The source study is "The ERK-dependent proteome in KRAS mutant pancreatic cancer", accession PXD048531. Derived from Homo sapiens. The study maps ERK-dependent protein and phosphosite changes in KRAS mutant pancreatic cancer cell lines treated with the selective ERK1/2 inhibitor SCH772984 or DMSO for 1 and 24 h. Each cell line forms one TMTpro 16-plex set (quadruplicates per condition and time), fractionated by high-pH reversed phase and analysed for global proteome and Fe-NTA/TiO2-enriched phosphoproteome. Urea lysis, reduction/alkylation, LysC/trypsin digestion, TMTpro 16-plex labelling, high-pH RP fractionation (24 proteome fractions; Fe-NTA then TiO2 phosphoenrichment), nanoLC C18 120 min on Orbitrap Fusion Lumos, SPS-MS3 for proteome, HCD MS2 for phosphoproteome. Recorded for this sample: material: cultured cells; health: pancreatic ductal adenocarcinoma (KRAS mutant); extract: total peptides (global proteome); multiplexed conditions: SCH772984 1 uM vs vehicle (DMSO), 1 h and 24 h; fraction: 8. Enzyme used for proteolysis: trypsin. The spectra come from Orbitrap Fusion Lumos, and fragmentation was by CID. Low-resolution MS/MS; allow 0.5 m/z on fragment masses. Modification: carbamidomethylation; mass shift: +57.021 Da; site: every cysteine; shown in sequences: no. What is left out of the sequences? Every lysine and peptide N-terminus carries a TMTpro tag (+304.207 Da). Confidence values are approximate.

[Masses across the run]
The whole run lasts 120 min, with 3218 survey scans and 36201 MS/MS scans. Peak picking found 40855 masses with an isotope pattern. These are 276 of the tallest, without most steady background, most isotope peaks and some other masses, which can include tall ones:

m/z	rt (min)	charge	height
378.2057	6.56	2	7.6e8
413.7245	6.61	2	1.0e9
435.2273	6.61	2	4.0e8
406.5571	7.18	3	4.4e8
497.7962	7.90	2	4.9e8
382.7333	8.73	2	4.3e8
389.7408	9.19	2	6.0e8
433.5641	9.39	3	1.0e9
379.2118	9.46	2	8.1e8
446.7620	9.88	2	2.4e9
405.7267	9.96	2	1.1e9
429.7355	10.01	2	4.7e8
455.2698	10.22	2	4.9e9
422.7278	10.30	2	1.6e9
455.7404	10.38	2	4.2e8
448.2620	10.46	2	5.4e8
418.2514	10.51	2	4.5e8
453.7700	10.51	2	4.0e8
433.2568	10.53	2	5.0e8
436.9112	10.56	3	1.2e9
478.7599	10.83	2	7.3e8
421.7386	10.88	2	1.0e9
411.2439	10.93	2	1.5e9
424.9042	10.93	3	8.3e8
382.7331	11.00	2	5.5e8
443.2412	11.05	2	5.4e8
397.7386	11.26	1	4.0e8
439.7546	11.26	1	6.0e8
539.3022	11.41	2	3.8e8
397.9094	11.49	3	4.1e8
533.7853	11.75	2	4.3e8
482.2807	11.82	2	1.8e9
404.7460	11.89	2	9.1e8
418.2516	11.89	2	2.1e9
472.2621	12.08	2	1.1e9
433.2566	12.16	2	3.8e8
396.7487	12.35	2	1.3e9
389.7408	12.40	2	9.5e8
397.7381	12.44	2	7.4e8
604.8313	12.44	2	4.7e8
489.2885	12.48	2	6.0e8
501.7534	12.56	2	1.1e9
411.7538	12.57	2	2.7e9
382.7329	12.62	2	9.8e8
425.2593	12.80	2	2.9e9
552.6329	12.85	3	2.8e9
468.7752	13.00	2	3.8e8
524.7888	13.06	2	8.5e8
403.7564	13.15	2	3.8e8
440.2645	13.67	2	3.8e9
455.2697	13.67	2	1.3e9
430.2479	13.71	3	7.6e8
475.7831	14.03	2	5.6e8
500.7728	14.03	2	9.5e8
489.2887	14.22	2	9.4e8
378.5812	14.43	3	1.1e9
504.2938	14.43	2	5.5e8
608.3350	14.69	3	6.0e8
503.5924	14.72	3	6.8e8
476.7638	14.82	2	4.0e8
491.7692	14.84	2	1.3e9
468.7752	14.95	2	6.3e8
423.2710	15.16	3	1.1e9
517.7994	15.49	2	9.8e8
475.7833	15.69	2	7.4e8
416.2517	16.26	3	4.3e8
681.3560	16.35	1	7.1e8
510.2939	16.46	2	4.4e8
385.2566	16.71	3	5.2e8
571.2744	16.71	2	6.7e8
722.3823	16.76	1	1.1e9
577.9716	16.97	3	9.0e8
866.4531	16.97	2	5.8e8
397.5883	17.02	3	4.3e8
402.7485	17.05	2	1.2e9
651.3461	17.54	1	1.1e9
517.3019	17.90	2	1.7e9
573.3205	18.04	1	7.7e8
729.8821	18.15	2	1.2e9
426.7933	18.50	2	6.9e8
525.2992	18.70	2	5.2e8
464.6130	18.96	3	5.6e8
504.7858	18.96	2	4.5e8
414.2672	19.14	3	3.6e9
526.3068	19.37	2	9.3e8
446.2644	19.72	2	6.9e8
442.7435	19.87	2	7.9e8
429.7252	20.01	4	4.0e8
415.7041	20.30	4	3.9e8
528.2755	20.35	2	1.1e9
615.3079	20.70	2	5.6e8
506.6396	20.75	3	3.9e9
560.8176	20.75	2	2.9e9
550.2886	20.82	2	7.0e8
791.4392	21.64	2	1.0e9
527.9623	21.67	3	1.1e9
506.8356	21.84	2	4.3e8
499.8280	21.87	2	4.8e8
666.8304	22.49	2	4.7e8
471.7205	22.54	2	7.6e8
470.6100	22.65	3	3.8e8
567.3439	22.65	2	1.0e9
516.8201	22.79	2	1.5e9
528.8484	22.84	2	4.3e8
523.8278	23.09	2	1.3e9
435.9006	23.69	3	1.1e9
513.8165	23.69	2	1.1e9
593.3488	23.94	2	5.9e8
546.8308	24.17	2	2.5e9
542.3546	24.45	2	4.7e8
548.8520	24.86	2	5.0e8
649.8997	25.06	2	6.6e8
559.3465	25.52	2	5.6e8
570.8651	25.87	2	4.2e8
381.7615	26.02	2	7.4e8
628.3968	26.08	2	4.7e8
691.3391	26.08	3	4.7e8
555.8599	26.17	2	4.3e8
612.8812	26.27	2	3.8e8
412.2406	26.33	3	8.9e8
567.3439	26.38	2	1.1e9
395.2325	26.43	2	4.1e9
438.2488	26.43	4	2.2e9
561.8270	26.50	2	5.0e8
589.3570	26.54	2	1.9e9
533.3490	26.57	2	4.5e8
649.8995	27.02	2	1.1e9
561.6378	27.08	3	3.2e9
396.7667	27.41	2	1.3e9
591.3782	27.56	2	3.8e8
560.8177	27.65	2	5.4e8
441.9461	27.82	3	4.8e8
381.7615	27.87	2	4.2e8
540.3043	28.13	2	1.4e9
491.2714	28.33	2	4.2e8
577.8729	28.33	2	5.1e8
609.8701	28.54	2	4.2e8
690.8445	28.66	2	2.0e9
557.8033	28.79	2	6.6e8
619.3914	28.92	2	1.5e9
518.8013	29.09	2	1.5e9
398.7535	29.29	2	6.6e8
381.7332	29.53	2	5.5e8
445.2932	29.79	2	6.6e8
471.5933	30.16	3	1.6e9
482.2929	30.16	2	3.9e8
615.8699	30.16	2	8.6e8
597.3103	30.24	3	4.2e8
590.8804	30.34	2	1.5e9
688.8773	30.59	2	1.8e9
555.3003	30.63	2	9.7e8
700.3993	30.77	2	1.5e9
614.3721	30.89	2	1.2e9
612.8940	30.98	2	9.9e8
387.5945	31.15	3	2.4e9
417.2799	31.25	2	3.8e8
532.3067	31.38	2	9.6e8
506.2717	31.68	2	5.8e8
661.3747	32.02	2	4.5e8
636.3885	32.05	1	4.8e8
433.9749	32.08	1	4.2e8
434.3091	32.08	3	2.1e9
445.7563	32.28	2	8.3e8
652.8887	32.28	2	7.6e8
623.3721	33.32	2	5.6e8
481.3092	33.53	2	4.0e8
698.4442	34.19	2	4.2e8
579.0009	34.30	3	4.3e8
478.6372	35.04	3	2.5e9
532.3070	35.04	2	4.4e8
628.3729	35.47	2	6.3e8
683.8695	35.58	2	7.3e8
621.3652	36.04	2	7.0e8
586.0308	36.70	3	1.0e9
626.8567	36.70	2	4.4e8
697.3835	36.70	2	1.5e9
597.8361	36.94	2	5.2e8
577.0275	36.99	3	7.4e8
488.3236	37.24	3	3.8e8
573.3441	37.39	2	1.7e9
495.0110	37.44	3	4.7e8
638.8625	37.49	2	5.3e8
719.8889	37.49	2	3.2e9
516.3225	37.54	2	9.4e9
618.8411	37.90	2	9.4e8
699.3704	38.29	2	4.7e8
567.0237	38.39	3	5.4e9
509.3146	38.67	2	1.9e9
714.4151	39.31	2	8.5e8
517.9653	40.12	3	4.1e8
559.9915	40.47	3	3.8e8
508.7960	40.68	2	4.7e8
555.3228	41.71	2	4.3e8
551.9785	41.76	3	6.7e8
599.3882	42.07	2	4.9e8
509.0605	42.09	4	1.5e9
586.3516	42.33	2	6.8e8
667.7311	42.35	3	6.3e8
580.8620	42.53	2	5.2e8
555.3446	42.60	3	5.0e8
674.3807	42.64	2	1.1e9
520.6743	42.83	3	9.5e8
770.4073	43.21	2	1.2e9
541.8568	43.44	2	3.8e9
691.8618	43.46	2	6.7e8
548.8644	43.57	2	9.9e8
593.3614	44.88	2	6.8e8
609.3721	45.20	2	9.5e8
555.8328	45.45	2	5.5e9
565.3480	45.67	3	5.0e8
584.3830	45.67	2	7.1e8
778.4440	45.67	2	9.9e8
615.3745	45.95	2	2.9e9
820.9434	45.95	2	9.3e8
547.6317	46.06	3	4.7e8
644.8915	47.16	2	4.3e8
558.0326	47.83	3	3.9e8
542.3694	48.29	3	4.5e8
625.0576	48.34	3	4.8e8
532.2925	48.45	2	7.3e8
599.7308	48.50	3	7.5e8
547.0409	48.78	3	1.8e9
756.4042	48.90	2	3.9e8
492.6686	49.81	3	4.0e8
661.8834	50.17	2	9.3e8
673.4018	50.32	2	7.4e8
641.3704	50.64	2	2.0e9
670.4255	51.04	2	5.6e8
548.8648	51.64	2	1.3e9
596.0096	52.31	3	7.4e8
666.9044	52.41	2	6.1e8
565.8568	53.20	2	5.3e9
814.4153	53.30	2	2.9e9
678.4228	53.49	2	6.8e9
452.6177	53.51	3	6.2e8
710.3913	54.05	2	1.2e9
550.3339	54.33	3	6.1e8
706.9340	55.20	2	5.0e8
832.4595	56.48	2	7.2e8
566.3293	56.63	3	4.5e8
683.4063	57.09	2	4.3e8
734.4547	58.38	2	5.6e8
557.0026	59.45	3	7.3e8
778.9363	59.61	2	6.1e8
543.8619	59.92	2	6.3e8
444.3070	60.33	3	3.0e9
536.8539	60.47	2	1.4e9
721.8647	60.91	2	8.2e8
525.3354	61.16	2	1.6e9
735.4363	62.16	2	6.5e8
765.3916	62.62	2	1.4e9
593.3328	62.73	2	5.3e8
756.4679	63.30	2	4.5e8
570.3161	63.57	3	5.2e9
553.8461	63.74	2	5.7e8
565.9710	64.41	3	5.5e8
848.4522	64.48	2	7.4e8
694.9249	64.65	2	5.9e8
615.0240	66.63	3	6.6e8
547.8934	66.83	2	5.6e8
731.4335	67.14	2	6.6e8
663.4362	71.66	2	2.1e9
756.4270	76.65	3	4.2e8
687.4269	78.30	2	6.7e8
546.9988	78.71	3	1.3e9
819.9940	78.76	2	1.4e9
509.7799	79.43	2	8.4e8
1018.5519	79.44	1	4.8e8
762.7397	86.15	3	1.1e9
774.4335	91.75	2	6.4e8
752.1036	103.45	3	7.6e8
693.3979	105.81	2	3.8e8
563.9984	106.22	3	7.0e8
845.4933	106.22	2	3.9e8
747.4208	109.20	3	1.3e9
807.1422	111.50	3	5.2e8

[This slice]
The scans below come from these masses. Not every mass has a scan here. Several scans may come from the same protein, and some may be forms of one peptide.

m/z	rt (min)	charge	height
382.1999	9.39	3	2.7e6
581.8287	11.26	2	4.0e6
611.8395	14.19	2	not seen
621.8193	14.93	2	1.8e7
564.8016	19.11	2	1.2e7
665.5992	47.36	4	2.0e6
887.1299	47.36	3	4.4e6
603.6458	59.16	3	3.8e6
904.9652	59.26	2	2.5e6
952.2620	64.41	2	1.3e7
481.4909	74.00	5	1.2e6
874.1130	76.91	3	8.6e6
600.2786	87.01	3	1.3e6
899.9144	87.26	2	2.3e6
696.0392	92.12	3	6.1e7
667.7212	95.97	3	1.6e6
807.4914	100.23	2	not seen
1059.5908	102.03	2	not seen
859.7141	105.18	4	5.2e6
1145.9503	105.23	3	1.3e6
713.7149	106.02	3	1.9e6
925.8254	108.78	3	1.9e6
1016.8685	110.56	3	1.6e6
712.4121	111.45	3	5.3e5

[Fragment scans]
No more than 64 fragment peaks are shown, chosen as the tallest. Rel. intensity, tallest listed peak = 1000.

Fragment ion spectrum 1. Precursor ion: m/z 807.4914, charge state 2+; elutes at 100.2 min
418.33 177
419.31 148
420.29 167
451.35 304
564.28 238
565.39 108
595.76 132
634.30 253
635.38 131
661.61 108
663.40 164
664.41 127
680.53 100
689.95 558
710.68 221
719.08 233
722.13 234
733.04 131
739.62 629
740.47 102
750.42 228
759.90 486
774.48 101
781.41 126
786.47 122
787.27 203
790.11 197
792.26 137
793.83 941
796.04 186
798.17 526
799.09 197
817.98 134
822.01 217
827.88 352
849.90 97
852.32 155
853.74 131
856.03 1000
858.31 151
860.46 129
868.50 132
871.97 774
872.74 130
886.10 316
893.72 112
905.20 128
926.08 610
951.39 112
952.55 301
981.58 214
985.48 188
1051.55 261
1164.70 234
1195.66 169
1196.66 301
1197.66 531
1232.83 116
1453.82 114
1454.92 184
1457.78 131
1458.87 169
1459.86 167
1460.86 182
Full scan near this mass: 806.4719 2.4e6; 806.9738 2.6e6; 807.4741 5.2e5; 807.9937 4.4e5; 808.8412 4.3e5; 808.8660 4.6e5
Fragment annotation: 420.29 (b1), 451.35 (y1), 564.28 (y2), 565.39 (y2 iso1), 634.30 (b3), 635.38 (b3 iso1), 663.40 (y3), 781.41 (b4), 798.17 (precursor-H2O++), 852.32 (b5), 951.39 (b6)
Putative IDs:
#1 DVDFAVVLK	high, 90%
From: Rhophilin-2 (RHPN2, Q8IUC4)

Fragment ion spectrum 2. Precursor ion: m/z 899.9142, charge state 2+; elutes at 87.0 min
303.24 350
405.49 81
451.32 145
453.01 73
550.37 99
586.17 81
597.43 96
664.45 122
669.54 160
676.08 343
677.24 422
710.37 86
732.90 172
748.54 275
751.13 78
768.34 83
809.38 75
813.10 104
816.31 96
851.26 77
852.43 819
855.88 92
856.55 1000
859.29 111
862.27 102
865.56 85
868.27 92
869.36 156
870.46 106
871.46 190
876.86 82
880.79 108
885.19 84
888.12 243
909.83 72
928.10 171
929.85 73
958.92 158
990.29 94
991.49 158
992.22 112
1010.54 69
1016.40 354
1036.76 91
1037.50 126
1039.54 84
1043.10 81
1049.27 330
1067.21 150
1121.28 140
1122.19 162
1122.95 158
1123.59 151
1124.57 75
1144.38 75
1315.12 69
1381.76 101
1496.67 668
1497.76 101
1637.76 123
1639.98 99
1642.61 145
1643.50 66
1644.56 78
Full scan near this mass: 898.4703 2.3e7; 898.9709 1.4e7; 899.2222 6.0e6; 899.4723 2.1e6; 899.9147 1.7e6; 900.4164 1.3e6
Fragment annotation: 303.24 (y2), 669.54 (b3), 710.37 (y5), 816.31 (b4), 1381.76 (b8), 1496.67 (b9), 1497.76 (b9 iso1)
Putative IDs:
#1 GFCFLCYEDQR	very high, 99%
From: RNA-binding motif protein, X-linked 2 (RBMX2, Q9Y388)

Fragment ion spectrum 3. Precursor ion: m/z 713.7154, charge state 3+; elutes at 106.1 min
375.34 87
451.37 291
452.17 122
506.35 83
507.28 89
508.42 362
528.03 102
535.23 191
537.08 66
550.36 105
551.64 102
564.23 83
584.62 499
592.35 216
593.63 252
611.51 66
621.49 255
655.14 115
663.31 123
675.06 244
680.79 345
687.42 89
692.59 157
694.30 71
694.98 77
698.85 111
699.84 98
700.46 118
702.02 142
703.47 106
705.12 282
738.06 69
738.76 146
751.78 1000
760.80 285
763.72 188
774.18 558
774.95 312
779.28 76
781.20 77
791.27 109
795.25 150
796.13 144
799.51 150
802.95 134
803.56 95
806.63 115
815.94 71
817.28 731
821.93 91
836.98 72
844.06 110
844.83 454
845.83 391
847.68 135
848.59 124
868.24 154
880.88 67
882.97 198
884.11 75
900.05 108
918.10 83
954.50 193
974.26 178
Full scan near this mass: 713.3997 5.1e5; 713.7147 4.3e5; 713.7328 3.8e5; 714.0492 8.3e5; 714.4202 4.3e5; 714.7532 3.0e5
Fragment annotation: 375.34 (y3), 535.23 (y4), 537.08 (b8++), 584.62 (b9-H2O++), 592.35 (y5), 593.63 (b9++), 663.31 (y6), 675.06 (b10++), 791.27 (y7), 799.51 (b6), 802.95 (b13++), 954.50 (y8)
Putative IDs:
#1 ALPAAAWSLYQAGCSLR	high, 90%
From: Ribosomal oxygenase 1 (RIOX1, Q9H6W3)

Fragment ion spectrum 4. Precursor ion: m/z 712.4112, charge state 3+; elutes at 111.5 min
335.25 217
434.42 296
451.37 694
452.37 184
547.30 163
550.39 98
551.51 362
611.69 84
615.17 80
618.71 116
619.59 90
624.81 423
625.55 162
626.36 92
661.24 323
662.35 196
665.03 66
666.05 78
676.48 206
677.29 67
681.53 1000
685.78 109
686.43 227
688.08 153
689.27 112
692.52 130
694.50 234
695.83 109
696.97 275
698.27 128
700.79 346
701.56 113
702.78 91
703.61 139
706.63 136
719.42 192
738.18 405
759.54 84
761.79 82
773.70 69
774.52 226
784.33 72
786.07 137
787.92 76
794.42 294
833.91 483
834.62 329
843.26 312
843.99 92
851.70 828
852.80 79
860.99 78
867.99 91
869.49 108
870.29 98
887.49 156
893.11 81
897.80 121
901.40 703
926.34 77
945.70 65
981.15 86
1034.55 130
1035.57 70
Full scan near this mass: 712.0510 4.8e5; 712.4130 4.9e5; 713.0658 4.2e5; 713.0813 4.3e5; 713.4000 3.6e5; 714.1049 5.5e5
Fragment annotation: 335.25 (y2), 434.42 (y3), 547.30 (y4), 551.51 (b8++), 624.81 (b9++), 661.24 (y5), 681.53 (b10++), 706.63 (precursor-H2O+++), 719.42 (b4), 738.18 (b11++), 759.54 (y13++), 774.52 (y6), 851.70 (b13++), 869.49 (y7-H2O), 887.49 (y7), 901.40 (b14++), 945.70 (b6), 981.15 (b15++), 1034.55 (y8), 1035.57 (y8 iso1)
Putative IDs:
#1 SILTPEGVFILNLVCR	very high, 99%
From: eEF1A lysine and N-terminal methyltransferase (METTL13, Q8N6R0)

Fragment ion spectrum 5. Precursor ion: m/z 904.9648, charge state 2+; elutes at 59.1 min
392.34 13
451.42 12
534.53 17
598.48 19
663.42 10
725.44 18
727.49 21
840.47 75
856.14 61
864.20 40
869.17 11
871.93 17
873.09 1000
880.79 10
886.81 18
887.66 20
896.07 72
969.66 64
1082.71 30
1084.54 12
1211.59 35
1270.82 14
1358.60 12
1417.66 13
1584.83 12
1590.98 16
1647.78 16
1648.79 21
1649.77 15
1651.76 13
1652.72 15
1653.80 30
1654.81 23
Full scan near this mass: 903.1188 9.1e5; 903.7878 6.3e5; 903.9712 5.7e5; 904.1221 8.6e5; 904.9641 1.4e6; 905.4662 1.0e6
Fragment annotation: 451.42 (y1), 598.48 (y2), 727.49 (y3), 896.07 (precursor-H2O++), 1082.71 (b7), 1211.59 (b8)
Putative IDs:
#1 SFGEDEIEM(+15.99)K	very high, 99%
From: Rhophilin-2 (RHPN2, Q8IUC4) (or a close relative)

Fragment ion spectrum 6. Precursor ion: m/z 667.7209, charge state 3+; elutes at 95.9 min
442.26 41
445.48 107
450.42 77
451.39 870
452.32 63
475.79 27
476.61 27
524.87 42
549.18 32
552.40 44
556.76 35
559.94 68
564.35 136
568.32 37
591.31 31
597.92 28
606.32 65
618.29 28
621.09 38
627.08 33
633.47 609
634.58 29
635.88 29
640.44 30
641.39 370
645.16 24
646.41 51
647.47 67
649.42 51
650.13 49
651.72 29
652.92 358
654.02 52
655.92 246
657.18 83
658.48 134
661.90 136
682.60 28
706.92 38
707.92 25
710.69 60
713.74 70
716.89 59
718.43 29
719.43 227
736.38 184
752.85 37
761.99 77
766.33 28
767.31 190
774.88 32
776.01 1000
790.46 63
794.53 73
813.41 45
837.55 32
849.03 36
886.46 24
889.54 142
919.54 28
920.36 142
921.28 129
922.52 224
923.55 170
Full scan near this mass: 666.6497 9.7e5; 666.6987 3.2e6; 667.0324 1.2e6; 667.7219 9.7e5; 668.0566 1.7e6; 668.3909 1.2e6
Fragment annotation: 445.48 (b6++), 451.39 (y1), 452.32 (y1 iso1), 564.35 (y2), 633.47 (b9++), 661.90 (precursor-H2O+++), 719.43 (b4 or b11++), 736.38 (y4), 776.01 (b12++), 790.46 (b5), 889.54 (b6)
Putative IDs:
#1 STILAVDNFN(+0.98)GIK	very high, 98%
From: RNA-binding motif protein, X-linked 2 (RBMX2, Q9Y388)

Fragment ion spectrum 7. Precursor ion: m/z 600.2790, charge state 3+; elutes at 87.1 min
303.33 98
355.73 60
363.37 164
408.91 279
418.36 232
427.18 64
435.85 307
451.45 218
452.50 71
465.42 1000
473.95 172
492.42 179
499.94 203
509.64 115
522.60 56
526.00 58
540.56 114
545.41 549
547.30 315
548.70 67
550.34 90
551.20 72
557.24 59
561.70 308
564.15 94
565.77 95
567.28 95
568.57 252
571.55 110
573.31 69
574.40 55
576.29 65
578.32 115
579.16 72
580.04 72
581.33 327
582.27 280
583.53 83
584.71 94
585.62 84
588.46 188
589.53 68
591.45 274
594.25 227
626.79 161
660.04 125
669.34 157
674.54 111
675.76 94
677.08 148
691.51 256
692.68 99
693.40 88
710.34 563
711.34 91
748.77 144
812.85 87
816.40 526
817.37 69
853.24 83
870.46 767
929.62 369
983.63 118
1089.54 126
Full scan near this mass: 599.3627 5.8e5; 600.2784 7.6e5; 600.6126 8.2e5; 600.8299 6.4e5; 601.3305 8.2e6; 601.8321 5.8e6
The same neutral mass as scan 2, at another charge and at about the same time. Shared peaks include scan 2's b3, b4, y2 and y5.
Fragment annotation: 303.33 (y2), 355.73 (y5++), 418.36 (y3), 435.85 (y6++), 465.42 (b5++), 492.42 (y7++), 545.41 (b6++), 547.30 (y4), 565.77 (y8++), 626.79 (b7++), 669.34 (b3), 691.51 (b8++), 710.34 (y5), 711.34 (y5 iso1), 748.77 (b9++), 812.85 (b10++), 816.40 (b4), 817.37 (b4 iso1), 870.46 (y6), 929.62 (b5), 983.63 (y7), 1089.54 (b6)
Putative IDs:
#1 GFCFLCYEDQR	very high, 99%
From: RNA-binding motif protein, X-linked 2 (RBMX2, Q9Y388)

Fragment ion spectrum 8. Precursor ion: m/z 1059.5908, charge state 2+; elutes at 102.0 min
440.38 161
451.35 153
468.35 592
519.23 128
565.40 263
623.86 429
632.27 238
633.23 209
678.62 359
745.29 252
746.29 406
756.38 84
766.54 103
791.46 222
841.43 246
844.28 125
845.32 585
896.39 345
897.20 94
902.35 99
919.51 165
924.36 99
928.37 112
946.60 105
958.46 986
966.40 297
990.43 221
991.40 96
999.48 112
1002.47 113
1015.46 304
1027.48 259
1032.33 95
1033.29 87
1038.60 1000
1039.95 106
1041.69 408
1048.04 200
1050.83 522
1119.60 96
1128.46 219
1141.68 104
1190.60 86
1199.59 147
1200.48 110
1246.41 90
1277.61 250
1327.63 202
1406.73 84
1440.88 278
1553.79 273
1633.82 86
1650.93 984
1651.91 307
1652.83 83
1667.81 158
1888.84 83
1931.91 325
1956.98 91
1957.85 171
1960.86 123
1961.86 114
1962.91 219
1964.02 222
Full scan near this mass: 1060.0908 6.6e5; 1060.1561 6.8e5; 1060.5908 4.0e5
Fragment annotation: 440.38 (a1), 451.35 (y1), 468.35 (b1), 565.40 (y2 or b2), 678.62 (y3), 791.46 (y4), 841.43 (b4), 919.51 (y5), 928.37 (b5), 990.43 (y6), 991.40 (y6 iso1), 999.48 (b6), 1050.83 (precursor-H2O++), 1119.60 (y7), 1128.46 (b7), 1190.60 (y8), 1199.59 (b8), 1200.48 (b8 iso1), 1277.61 (y9), 1327.63 (b9), 1406.73 (y10), 1440.88 (b10), 1553.79 (y11 or b11), 1633.82 (y12-NH3), 1650.93 (y12), 1651.91 (y12 iso1), 1667.81 (b12)
Putative IDs:
#1 YPFESAEAQLLNK	very high, 99%
From: Ribonucleoside-diphosphate reductase large subunit (RRM1, P23921)

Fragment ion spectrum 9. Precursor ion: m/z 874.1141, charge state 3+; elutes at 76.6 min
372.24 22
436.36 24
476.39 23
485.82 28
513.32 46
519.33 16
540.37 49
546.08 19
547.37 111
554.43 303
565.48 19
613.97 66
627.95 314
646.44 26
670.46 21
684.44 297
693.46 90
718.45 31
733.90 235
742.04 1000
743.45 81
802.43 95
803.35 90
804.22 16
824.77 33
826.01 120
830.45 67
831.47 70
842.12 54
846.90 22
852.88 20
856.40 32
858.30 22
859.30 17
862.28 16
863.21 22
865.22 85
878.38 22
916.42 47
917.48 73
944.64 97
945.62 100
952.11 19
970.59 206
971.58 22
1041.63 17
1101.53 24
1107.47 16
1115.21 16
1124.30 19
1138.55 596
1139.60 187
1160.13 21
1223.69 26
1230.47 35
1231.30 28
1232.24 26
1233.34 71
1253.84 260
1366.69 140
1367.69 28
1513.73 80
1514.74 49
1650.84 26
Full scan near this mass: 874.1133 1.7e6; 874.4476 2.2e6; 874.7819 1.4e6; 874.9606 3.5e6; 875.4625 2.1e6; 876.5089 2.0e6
Fragment annotation: 476.39 (b2), 519.33 (a3), 547.37 (b3), 554.43 (b8++), 718.45 (y8), 742.04 (b11++), 743.45 (b5), 826.01 (y15++), 878.38 (y9), 970.59 (b7), 971.58 (b7 iso1), 1138.55 (y11), 1139.60 (y11 iso1), 1223.69 (b21++), 1366.69 (y13), 1513.73 (y14), 1514.74 (y14 iso1), 1650.84 (y15)
Putative IDs:
#1 GNAPVQVHFLDPYCSASVAGAR	very high, 99%
From: Rhophilin-2 (RHPN2, Q8IUC4)

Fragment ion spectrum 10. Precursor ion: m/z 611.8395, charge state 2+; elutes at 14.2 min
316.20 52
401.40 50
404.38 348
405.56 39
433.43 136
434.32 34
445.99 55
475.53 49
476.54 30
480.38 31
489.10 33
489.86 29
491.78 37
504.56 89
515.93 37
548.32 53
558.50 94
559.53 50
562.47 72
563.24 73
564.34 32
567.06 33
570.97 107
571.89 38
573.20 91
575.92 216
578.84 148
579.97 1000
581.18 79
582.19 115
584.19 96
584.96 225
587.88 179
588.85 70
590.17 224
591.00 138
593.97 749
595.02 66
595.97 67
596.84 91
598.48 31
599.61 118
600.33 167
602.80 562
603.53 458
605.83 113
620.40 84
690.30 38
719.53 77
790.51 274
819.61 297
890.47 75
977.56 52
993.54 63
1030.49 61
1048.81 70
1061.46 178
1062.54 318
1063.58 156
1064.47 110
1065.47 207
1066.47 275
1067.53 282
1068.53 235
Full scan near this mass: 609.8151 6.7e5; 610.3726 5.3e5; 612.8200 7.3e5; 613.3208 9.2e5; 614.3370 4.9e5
Fragment annotation: 316.20 (y3-NH3), 404.38 (y4), 405.56 (y4 iso1), 433.43 (b1), 434.32 (b1 iso1), 504.56 (b2), 602.80 (precursor-H2O++), 620.40 (y6), 719.53 (y7), 790.51 (y8), 819.61 (b5), 890.47 (b6), 977.56 (b7), 1048.81 (b8)
Putative IDs:
#1 QAVSEASAR	high, 95%
From: Centrosomal protein of 192 kDa (CEP192, Q8TEP8)

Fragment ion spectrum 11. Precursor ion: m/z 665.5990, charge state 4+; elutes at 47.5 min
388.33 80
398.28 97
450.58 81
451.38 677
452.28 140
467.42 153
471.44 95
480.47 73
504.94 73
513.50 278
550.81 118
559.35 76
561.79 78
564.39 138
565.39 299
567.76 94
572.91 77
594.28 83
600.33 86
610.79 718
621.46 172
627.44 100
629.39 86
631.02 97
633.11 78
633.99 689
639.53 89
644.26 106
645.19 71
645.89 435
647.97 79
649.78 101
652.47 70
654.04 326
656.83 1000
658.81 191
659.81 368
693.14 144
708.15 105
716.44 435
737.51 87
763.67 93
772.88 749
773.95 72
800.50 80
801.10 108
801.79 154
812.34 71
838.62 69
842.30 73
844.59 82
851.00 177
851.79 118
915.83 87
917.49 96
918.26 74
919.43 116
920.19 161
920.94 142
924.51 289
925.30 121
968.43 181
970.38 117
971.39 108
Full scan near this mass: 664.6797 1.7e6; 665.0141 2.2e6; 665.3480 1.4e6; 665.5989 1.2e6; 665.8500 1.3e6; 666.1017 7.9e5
Fragment annotation: 451.38 (y1), 452.28 (y1 iso1), 480.47 (y5++), 559.35 (b8++), 565.39 (y2), 631.02 (y8++), 800.50 (b13++), 812.34 (y4), 851.00 (b14++), 924.51 (b15++)
Putative IDs:
#1 LSTSGNRPPANAETFSCNK	very high, 99%
From: Structural maintenance of chromosomes flexible hinge domain-containing protein 1 (SMCHD1, A6NHR9)

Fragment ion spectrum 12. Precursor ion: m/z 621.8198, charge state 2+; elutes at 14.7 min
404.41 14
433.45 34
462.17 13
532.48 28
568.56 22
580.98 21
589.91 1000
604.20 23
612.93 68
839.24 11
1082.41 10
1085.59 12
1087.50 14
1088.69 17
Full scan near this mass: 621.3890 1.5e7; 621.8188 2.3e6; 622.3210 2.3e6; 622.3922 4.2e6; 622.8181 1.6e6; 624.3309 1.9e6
Fragment annotation: 612.93 (precursor-H2O++)
Putative IDs:
#1 VTM(+15.99)EEASR	high, 90%
From: Choline-phosphate cytidylyltransferase A (PCYT1A, P49585)

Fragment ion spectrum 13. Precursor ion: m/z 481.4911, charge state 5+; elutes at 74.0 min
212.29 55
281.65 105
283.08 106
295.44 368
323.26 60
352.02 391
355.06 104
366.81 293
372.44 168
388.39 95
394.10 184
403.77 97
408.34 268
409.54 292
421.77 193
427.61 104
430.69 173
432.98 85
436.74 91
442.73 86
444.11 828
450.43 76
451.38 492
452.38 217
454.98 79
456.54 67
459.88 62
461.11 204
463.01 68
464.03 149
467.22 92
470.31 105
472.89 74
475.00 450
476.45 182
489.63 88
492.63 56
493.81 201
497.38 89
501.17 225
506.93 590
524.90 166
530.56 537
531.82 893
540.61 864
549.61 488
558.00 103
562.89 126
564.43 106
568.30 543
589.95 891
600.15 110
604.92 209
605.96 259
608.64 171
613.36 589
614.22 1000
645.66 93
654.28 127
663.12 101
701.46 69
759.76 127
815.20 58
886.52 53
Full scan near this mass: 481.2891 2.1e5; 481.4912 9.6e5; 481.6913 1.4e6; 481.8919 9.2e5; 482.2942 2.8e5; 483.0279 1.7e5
Fragment annotation: 295.44 (b2++), 352.02 (b3++), 444.11 (b5++), 451.38 (y1), 476.45 (y5++), 492.63 (b6++), 506.93 (y10+++), 530.56 (y11+++), 540.61 (y6++ or b7-H2O++), 549.61 (b7++), 564.43 (y2), 568.30 (y12+++ or b12+++), 589.95 (y7++), 605.96 (y13+++), 613.36 (b8++), 614.22 (b13+++), 663.12 (b9++), 701.46 (y3), 759.76 (y10++), 886.52 (b5)
Putative IDs:
#1 FHLIAPNQVQHIHIK	very high, 99%
From: AP-4 complex subunit epsilon-1 (AP4E1, Q9UPM8)

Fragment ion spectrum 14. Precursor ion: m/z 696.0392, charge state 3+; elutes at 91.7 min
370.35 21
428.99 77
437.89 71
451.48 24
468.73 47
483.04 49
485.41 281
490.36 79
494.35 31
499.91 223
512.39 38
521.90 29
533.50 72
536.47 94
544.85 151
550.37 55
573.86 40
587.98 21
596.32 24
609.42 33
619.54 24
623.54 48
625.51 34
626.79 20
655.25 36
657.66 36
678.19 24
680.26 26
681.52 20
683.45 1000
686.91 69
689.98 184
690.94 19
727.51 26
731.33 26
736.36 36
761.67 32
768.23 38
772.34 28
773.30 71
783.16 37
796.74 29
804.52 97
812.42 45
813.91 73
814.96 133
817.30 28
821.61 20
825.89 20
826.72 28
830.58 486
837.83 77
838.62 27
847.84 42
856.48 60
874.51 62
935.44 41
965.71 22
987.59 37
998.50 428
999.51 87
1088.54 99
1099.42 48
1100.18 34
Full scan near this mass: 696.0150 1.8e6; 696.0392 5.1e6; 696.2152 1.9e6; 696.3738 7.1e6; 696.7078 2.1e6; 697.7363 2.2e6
Fragment annotation: 490.36 (b2), 499.91 (y8++), 544.85 (b7++), 550.37 (y9++), 689.98 (precursor-H2O+++), 772.34 (y6), 773.30 (b4), 856.48 (b5-H2O), 874.51 (b5), 987.59 (b6), 998.50 (y8), 999.51 (y8 iso1), 1088.54 (b7), 1099.42 (y9)
Putative IDs:
#1 NAPWTLTPEFLAEHR	very high, 99%
From: Choline-phosphate cytidylyltransferase A (PCYT1A, P49585)

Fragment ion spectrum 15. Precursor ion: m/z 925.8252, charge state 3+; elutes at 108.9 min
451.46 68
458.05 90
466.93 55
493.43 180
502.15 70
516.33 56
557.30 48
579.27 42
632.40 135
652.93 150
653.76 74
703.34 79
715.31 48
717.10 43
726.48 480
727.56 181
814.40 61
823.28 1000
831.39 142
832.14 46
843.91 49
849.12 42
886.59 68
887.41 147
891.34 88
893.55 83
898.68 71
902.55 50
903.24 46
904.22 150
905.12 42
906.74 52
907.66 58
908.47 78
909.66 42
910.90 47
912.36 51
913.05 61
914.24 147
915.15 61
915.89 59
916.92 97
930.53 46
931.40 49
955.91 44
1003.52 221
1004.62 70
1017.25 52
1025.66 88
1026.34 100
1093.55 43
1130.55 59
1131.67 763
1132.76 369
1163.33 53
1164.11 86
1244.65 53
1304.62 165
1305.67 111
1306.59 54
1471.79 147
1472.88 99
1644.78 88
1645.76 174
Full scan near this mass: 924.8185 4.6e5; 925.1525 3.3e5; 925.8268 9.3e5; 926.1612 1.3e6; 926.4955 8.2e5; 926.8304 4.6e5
Fragment annotation: 516.33 (y4), 632.40 (b3), 652.93 (y11++), 703.34 (b4), 717.10 (y12++), 726.48 (y6), 727.56 (y6 iso1), 823.28 (y14++), 831.39 (b5), 887.41 (y15++), 930.53 (y8), 1003.52 (b7), 1004.62 (b7 iso1), 1025.66 (b16++), 1093.55 (y9), 1130.55 (b18++), 1131.67 (b8), 1132.76 (b8 iso1), 1244.65 (b20++), 1304.62 (y11), 1305.67 (y11 iso1), 1471.79 (b11), 1472.88 (b11 iso1), 1644.78 (y14)
Putative IDs:
#1 DLVAQTAQPDQPNYGFPLDLLR	very high, 99%
From: Protein FAM91A1 (FAM91A1, Q658Y4)

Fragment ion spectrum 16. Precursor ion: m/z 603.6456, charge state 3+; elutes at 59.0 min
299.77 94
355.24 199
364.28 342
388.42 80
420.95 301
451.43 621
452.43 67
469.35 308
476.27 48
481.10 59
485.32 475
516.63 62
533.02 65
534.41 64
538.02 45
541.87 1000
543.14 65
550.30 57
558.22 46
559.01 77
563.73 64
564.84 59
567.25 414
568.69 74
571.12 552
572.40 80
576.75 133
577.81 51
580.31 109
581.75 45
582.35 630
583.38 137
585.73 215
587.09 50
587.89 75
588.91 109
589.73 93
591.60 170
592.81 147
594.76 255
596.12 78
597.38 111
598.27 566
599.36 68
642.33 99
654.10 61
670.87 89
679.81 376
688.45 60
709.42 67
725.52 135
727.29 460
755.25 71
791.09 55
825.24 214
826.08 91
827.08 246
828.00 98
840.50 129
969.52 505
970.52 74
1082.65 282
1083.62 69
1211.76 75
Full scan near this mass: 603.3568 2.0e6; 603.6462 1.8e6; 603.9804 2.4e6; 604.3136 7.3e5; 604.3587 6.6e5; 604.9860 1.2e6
Same neutral mass as scan 5, at another charge and at about the same time. Recurring here: scan 5's b7, b8, y1 and y3.
Fragment annotation: 299.77 (y2++), 364.28 (a1), 420.95 (b5++), 451.43 (y1), 452.43 (y1 iso1), 485.32 (y5++ or b6++), 533.02 (b7-H2O++), 541.87 (b7++), 543.14 (y6++), 597.38 (b8-H2O++), 670.87 (b9-H2O++), 679.81 (b9++), 725.52 (b4), 727.29 (y3), 840.50 (y4 or b5), 969.52 (b6 or y5), 1082.65 (b7), 1083.62 (b7 iso1), 1211.76 (b8)
Putative IDs:
#1 SFGEDEIEM(+15.99)K	very high, 99%
From: Rhophilin-2 (RHPN2, Q8IUC4) (or a close relative)

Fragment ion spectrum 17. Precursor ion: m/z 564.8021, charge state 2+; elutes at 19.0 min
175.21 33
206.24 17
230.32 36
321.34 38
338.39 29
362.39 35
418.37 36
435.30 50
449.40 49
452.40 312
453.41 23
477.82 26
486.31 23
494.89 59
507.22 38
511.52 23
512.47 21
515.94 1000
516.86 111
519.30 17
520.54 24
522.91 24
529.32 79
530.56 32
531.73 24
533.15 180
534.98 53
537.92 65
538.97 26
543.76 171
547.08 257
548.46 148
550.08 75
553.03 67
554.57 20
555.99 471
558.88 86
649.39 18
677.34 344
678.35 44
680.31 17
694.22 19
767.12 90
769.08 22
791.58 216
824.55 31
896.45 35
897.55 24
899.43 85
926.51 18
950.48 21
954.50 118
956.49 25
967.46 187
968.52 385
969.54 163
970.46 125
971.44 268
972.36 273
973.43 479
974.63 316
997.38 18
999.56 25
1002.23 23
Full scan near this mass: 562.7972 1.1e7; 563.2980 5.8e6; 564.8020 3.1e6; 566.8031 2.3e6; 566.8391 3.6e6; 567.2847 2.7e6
Fragment annotation: 175.21 (y1), 321.34 (y2-NH3), 338.39 (y2), 362.39 (b1), 435.30 (y3-NH3), 449.40 (b2), 452.40 (y3), 453.41 (y3 iso1), 520.54 (a3), 548.46 (b3), 555.99 (precursor-H2O++), 677.34 (b4), 678.35 (b4 iso1), 791.58 (b5), 954.50 (b6)
Putative IDs:
#1 GSVENYR	very high, 99%
From: Ubiquitin carboxyl-terminal hydrolase 34 (USP34, Q70CQ2)

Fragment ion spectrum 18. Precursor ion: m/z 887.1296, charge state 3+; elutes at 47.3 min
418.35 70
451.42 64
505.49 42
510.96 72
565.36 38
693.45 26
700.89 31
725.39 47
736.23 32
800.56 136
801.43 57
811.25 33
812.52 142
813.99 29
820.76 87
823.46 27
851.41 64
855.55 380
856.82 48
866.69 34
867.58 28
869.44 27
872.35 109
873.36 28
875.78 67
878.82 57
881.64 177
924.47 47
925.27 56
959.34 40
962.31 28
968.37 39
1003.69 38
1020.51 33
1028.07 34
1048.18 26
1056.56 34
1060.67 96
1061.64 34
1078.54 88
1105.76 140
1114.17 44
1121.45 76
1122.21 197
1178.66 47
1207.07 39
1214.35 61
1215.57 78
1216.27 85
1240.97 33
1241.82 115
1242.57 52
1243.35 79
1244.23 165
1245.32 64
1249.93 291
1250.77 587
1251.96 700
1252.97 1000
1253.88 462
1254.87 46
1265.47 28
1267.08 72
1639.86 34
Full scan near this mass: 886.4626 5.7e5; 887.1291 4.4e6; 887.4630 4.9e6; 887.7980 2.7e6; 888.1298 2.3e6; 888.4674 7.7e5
The same neutral mass as scan 11, in a different charge state and at about the same time. Shared peaks include that scan's b13++, b15++, y1, y2 and y4.
Fragment annotation: 418.35 (b1), 451.42 (y1), 505.49 (b2), 510.96 (b7++), 565.36 (y2), 693.45 (b4), 725.39 (y3), 736.23 (b12++), 800.56 (b13++), 812.52 (y4), 820.76 (y12++), 924.47 (b15++), 1003.69 (b7-NH3), 1020.51 (b7), 1048.18 (b17++), 1060.67 (y6), 1061.64 (y6 iso1), 1639.86 (y12)
Putative IDs:
#1 LSTSGNRPPANAETFSCNK	very high, 99%
From: Structural maintenance of chromosomes flexible hinge domain-containing protein 1 (SMCHD1, A6NHR9)

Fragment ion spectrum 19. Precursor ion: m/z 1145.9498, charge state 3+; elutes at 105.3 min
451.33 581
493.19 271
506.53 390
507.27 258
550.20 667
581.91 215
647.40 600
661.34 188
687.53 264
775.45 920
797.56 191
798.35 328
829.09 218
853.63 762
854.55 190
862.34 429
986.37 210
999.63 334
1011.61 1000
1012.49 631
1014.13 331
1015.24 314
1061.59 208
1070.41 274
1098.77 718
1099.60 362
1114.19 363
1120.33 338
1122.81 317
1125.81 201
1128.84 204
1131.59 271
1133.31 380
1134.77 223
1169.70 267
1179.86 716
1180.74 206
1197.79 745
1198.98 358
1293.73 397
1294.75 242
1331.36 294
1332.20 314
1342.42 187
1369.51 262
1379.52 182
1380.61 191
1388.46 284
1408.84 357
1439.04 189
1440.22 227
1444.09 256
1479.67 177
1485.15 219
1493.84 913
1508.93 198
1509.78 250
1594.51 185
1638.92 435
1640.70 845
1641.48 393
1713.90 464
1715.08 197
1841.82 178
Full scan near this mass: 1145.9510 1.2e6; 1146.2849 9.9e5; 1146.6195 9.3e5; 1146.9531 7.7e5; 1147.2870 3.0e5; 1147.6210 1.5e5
Fragment annotation: 451.33 (y1), 506.53 (y6++), 647.40 (y9++), 661.34 (b3), 687.53 (y3), 775.45 (b4), 797.56 (y4-H2O), 862.34 (y12++), 999.63 (y14++), 1011.61 (y6), 1012.49 (y6 iso1), 1098.77 (b7), 1099.60 (b7 iso1), 1120.33 (y16++), 1169.70 (y17++ or a8), 1179.86 (y8), 1197.79 (b8), 1198.98 (b8 iso1), 1293.73 (y9), 1294.75 (y9 iso1), 1331.36 (y20++), 1388.46 (y21++), 1408.84 (y10), 1444.09 (b22++), 1508.93 (y23++), 1713.90 (b12), 1715.08 (b12 iso1)
Putative IDs:
#1 DLQNPIIVQLCDQWDNPAPVQHVK	very high, 99%
From: Structural maintenance of chromosomes flexible hinge domain-containing protein 1 (SMCHD1, A6NHR9)

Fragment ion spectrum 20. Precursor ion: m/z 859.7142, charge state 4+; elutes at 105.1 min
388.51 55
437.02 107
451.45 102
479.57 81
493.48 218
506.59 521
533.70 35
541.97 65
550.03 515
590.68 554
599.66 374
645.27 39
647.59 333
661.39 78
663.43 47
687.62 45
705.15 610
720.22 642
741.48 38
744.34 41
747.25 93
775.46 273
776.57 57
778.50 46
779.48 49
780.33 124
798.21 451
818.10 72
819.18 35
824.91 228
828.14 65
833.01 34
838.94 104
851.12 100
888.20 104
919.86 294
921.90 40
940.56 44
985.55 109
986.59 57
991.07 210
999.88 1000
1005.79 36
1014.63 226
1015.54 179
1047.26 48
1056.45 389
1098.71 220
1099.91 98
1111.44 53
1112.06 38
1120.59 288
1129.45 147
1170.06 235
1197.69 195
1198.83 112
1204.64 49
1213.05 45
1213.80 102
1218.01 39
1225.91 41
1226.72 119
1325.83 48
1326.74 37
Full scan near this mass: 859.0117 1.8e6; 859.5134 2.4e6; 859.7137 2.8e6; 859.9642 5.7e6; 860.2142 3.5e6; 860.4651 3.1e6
Same neutral mass as scan 19, at another charge and at about the same time. Recurring here: that scan's b4, b7, b8, y1, y3, y6++, y9++ and y14++.
Fragment annotation: 451.45 (y1), 493.48 (b6++), 506.59 (y6++), 541.97 (y7++), 550.03 (b7++ or y2), 590.68 (y8++), 599.66 (b8++), 647.59 (y9++), 661.39 (b3), 687.62 (y3), 705.15 (y10++), 720.22 (b10++), 747.25 (y16+++), 775.46 (b4), 776.57 (b4 iso1), 780.33 (y17+++), 798.21 (y11++), 888.20 (y20+++), 985.55 (b6), 986.59 (b6 iso1), 999.88 (y14++), 1014.63 (b14++), 1056.45 (y15++), 1098.71 (b7), 1129.45 (b16++), 1170.06 (y17++), 1197.69 (b8), 1198.83 (b8 iso1), 1213.05 (b18++), 1325.83 (b9), 1326.74 (b9 iso1)
Putative IDs:
#1 DLQNPIIVQLCDQWDNPAPVQHVK	very high, 99%
From: Structural maintenance of chromosomes flexible hinge domain-containing protein 1 (SMCHD1, A6NHR9)

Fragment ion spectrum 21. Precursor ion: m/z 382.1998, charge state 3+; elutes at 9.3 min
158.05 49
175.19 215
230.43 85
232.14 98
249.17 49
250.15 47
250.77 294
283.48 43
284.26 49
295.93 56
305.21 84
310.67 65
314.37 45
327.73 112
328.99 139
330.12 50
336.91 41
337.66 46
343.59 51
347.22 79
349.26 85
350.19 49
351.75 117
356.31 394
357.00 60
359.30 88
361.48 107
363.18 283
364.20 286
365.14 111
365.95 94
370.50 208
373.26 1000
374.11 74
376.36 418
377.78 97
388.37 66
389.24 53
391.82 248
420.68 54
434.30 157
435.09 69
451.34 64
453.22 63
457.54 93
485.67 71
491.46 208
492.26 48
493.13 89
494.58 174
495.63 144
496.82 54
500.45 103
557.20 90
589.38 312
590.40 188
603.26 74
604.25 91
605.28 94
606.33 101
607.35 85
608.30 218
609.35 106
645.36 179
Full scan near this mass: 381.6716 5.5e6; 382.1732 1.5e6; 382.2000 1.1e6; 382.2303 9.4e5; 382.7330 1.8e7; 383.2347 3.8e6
Fragment annotation: 175.19 (y1), 232.14 (y2), 250.77 (y4++), 327.73 (y6++), 356.31 (y7++), 363.18 (y3), 376.36 (precursor-H2O+++), 391.82 (b5++), 434.30 (b1), 457.54 (b6++), 645.36 (b4)
Putative IDs:
#1 EGPGHMGR	very high, 99%
From: Dynamin-binding protein (DNMBP, Q6XZF7)

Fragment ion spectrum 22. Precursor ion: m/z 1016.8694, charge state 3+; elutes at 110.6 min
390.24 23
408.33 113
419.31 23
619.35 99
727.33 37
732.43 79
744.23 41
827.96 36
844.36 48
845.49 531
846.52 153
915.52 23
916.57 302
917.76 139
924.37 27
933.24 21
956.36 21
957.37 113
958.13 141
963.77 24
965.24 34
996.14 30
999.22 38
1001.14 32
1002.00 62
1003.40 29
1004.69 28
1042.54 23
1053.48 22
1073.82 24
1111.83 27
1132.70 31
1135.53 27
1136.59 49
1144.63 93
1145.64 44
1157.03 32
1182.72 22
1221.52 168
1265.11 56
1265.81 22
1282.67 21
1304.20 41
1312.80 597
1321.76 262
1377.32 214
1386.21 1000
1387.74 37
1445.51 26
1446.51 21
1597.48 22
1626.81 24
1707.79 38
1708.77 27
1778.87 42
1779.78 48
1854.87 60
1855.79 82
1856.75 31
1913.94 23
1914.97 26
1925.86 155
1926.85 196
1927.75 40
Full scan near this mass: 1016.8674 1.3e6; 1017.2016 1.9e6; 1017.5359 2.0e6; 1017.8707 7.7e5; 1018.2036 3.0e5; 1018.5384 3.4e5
Fragment annotation: 390.24 (y3-H2O), 408.33 (y3), 419.31 (b1), 619.35 (b3), 732.43 (b4), 827.96 (b14-H2O++), 845.49 (b5), 846.52 (b5 iso1), 916.57 (b6), 917.76 (b6 iso1), 957.37 (b16++), 1042.54 (b18++), 1135.53 (y10), 1144.63 (b8), 1145.64 (b8 iso1), 1221.52 (b21++), 1386.21 (b24++), 1913.94 (b16), 1914.97 (b16 iso1)
Putative IDs:
#1 NSLLIAPMPTASTAQILGNNESIEPY	high, 90%
From: Ribonucleoside-diphosphate reductase large subunit (RRM1, P23921)

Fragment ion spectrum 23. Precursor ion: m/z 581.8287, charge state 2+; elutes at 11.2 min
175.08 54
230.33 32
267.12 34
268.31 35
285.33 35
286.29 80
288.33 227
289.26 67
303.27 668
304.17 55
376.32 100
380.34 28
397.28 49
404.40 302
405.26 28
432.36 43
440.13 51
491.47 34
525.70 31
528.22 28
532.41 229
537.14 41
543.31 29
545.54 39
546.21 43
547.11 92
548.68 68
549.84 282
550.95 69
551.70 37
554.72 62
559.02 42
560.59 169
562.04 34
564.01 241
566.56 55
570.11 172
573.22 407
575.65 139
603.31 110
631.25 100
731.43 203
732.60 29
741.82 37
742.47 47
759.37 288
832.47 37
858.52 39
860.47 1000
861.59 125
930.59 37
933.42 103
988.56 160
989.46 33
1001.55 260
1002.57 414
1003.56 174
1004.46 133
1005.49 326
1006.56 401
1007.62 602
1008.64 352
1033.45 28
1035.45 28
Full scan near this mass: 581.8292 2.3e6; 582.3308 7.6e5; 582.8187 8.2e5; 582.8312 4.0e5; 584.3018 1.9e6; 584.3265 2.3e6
Fragment annotation: 175.08 (y1), 303.27 (y2), 376.32 (a1), 380.34 (y6++), 404.40 (b1), 405.26 (b1 iso1), 432.36 (y3), 532.41 (b2), 543.31 (y4-NH3), 573.22 (precursor-H2O++), 603.31 (b3), 631.25 (y5), 731.43 (b4), 732.60 (b4 iso1), 759.37 (y6), 832.47 (a5), 860.47 (b5), 861.59 (b5 iso1), 988.56 (b6), 989.46 (b6 iso1)
Putative IDs:
#1 VQAQEQR	very high, 99%
From: Coronin-6 (CORO6, Q6QEF8)

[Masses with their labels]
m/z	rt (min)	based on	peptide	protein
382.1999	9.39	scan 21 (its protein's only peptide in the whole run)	EGPGHMGR	DNMBP (rests on one peptide)
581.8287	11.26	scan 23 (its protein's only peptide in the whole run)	VQAQEQR	CORO6 (rests on one peptide)
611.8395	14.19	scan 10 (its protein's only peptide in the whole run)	QAVSEASAR	CEP192 (rests on one peptide)
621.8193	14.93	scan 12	VTM(+15.99)EEASR	PCYT1A
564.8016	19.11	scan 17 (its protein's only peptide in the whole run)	GSVENYR	USP34 (rests on one peptide)
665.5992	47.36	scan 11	LSTSGNRPPANAETFSCNK	SMCHD1
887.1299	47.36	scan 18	LSTSGNRPPANAETFSCNK	SMCHD1
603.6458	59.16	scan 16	SFGEDEIEM(+15.99)K	RHPN2 (or a close relative)
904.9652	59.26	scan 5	SFGEDEIEM(+15.99)K	RHPN2 (or a close relative)
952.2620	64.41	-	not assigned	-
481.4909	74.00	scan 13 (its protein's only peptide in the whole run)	FHLIAPNQVQHIHIK	AP4E1 (rests on one peptide)
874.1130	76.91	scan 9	GNAPVQVHFLDPYCSASVAGAR	RHPN2
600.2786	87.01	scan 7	GFCFLCYEDQR	RBMX2
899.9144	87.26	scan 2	GFCFLCYEDQR	RBMX2
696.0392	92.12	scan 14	NAPWTLTPEFLAEHR	PCYT1A
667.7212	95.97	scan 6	STILAVDNFN(+0.98)GIK	RBMX2
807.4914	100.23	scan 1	DVDFAVVLK	RHPN2
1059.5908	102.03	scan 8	YPFESAEAQLLNK	RRM1
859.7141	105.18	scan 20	DLQNPIIVQLCDQWDNPAPVQHVK	SMCHD1
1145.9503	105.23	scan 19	DLQNPIIVQLCDQWDNPAPVQHVK	SMCHD1
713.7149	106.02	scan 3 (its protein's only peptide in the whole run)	ALPAAAWSLYQAGCSLR	RIOX1 (rests on one peptide)
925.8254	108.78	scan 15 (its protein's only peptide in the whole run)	DLVAQTAQPDQPNYGFPLDLLR	FAM91A1 (rests on one peptide)
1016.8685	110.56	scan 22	NSLLIAPMPTASTAQILGNNESIEPY	RRM1
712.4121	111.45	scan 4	SILTPEGVFILNLVCR	METTL13

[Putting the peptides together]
- Scans 1, 5, 9 and 16: 3 peptides of Rhophilin-2 (RHPN2, Q8IUC4). These scans cover residues 122-130, 532-553 and 580-589 of its 686 residues. 1 of the peptides could also come from a close relative.
- Scans 2, 6 and 7: 2 peptides of RNA-binding motif protein, X-linked 2 (RBMX2, Q9Y388). These scans cover residues 78-101 of its 322 residues.
- Scans 8 and 22: 2 peptides of Ribonucleoside-diphosphate reductase large subunit (RRM1, P23921). These scans cover residues 517-529 and 595-620 of its 792 residues.
- Scans 11, 18, 19 and 20: 2 peptides of Structural maintenance of chromosomes flexible hinge domain-containing protein 1 (SMCHD1, A6NHR9). These scans cover residues 1276-1299 and 1417-1435 of its 2005 residues.
- Scans 12 and 14: 2 peptides of Choline-phosphate cytidylyltransferase A (PCYT1A, P49585). These scans cover residues 62-69 and 148-162 of its 367 residues.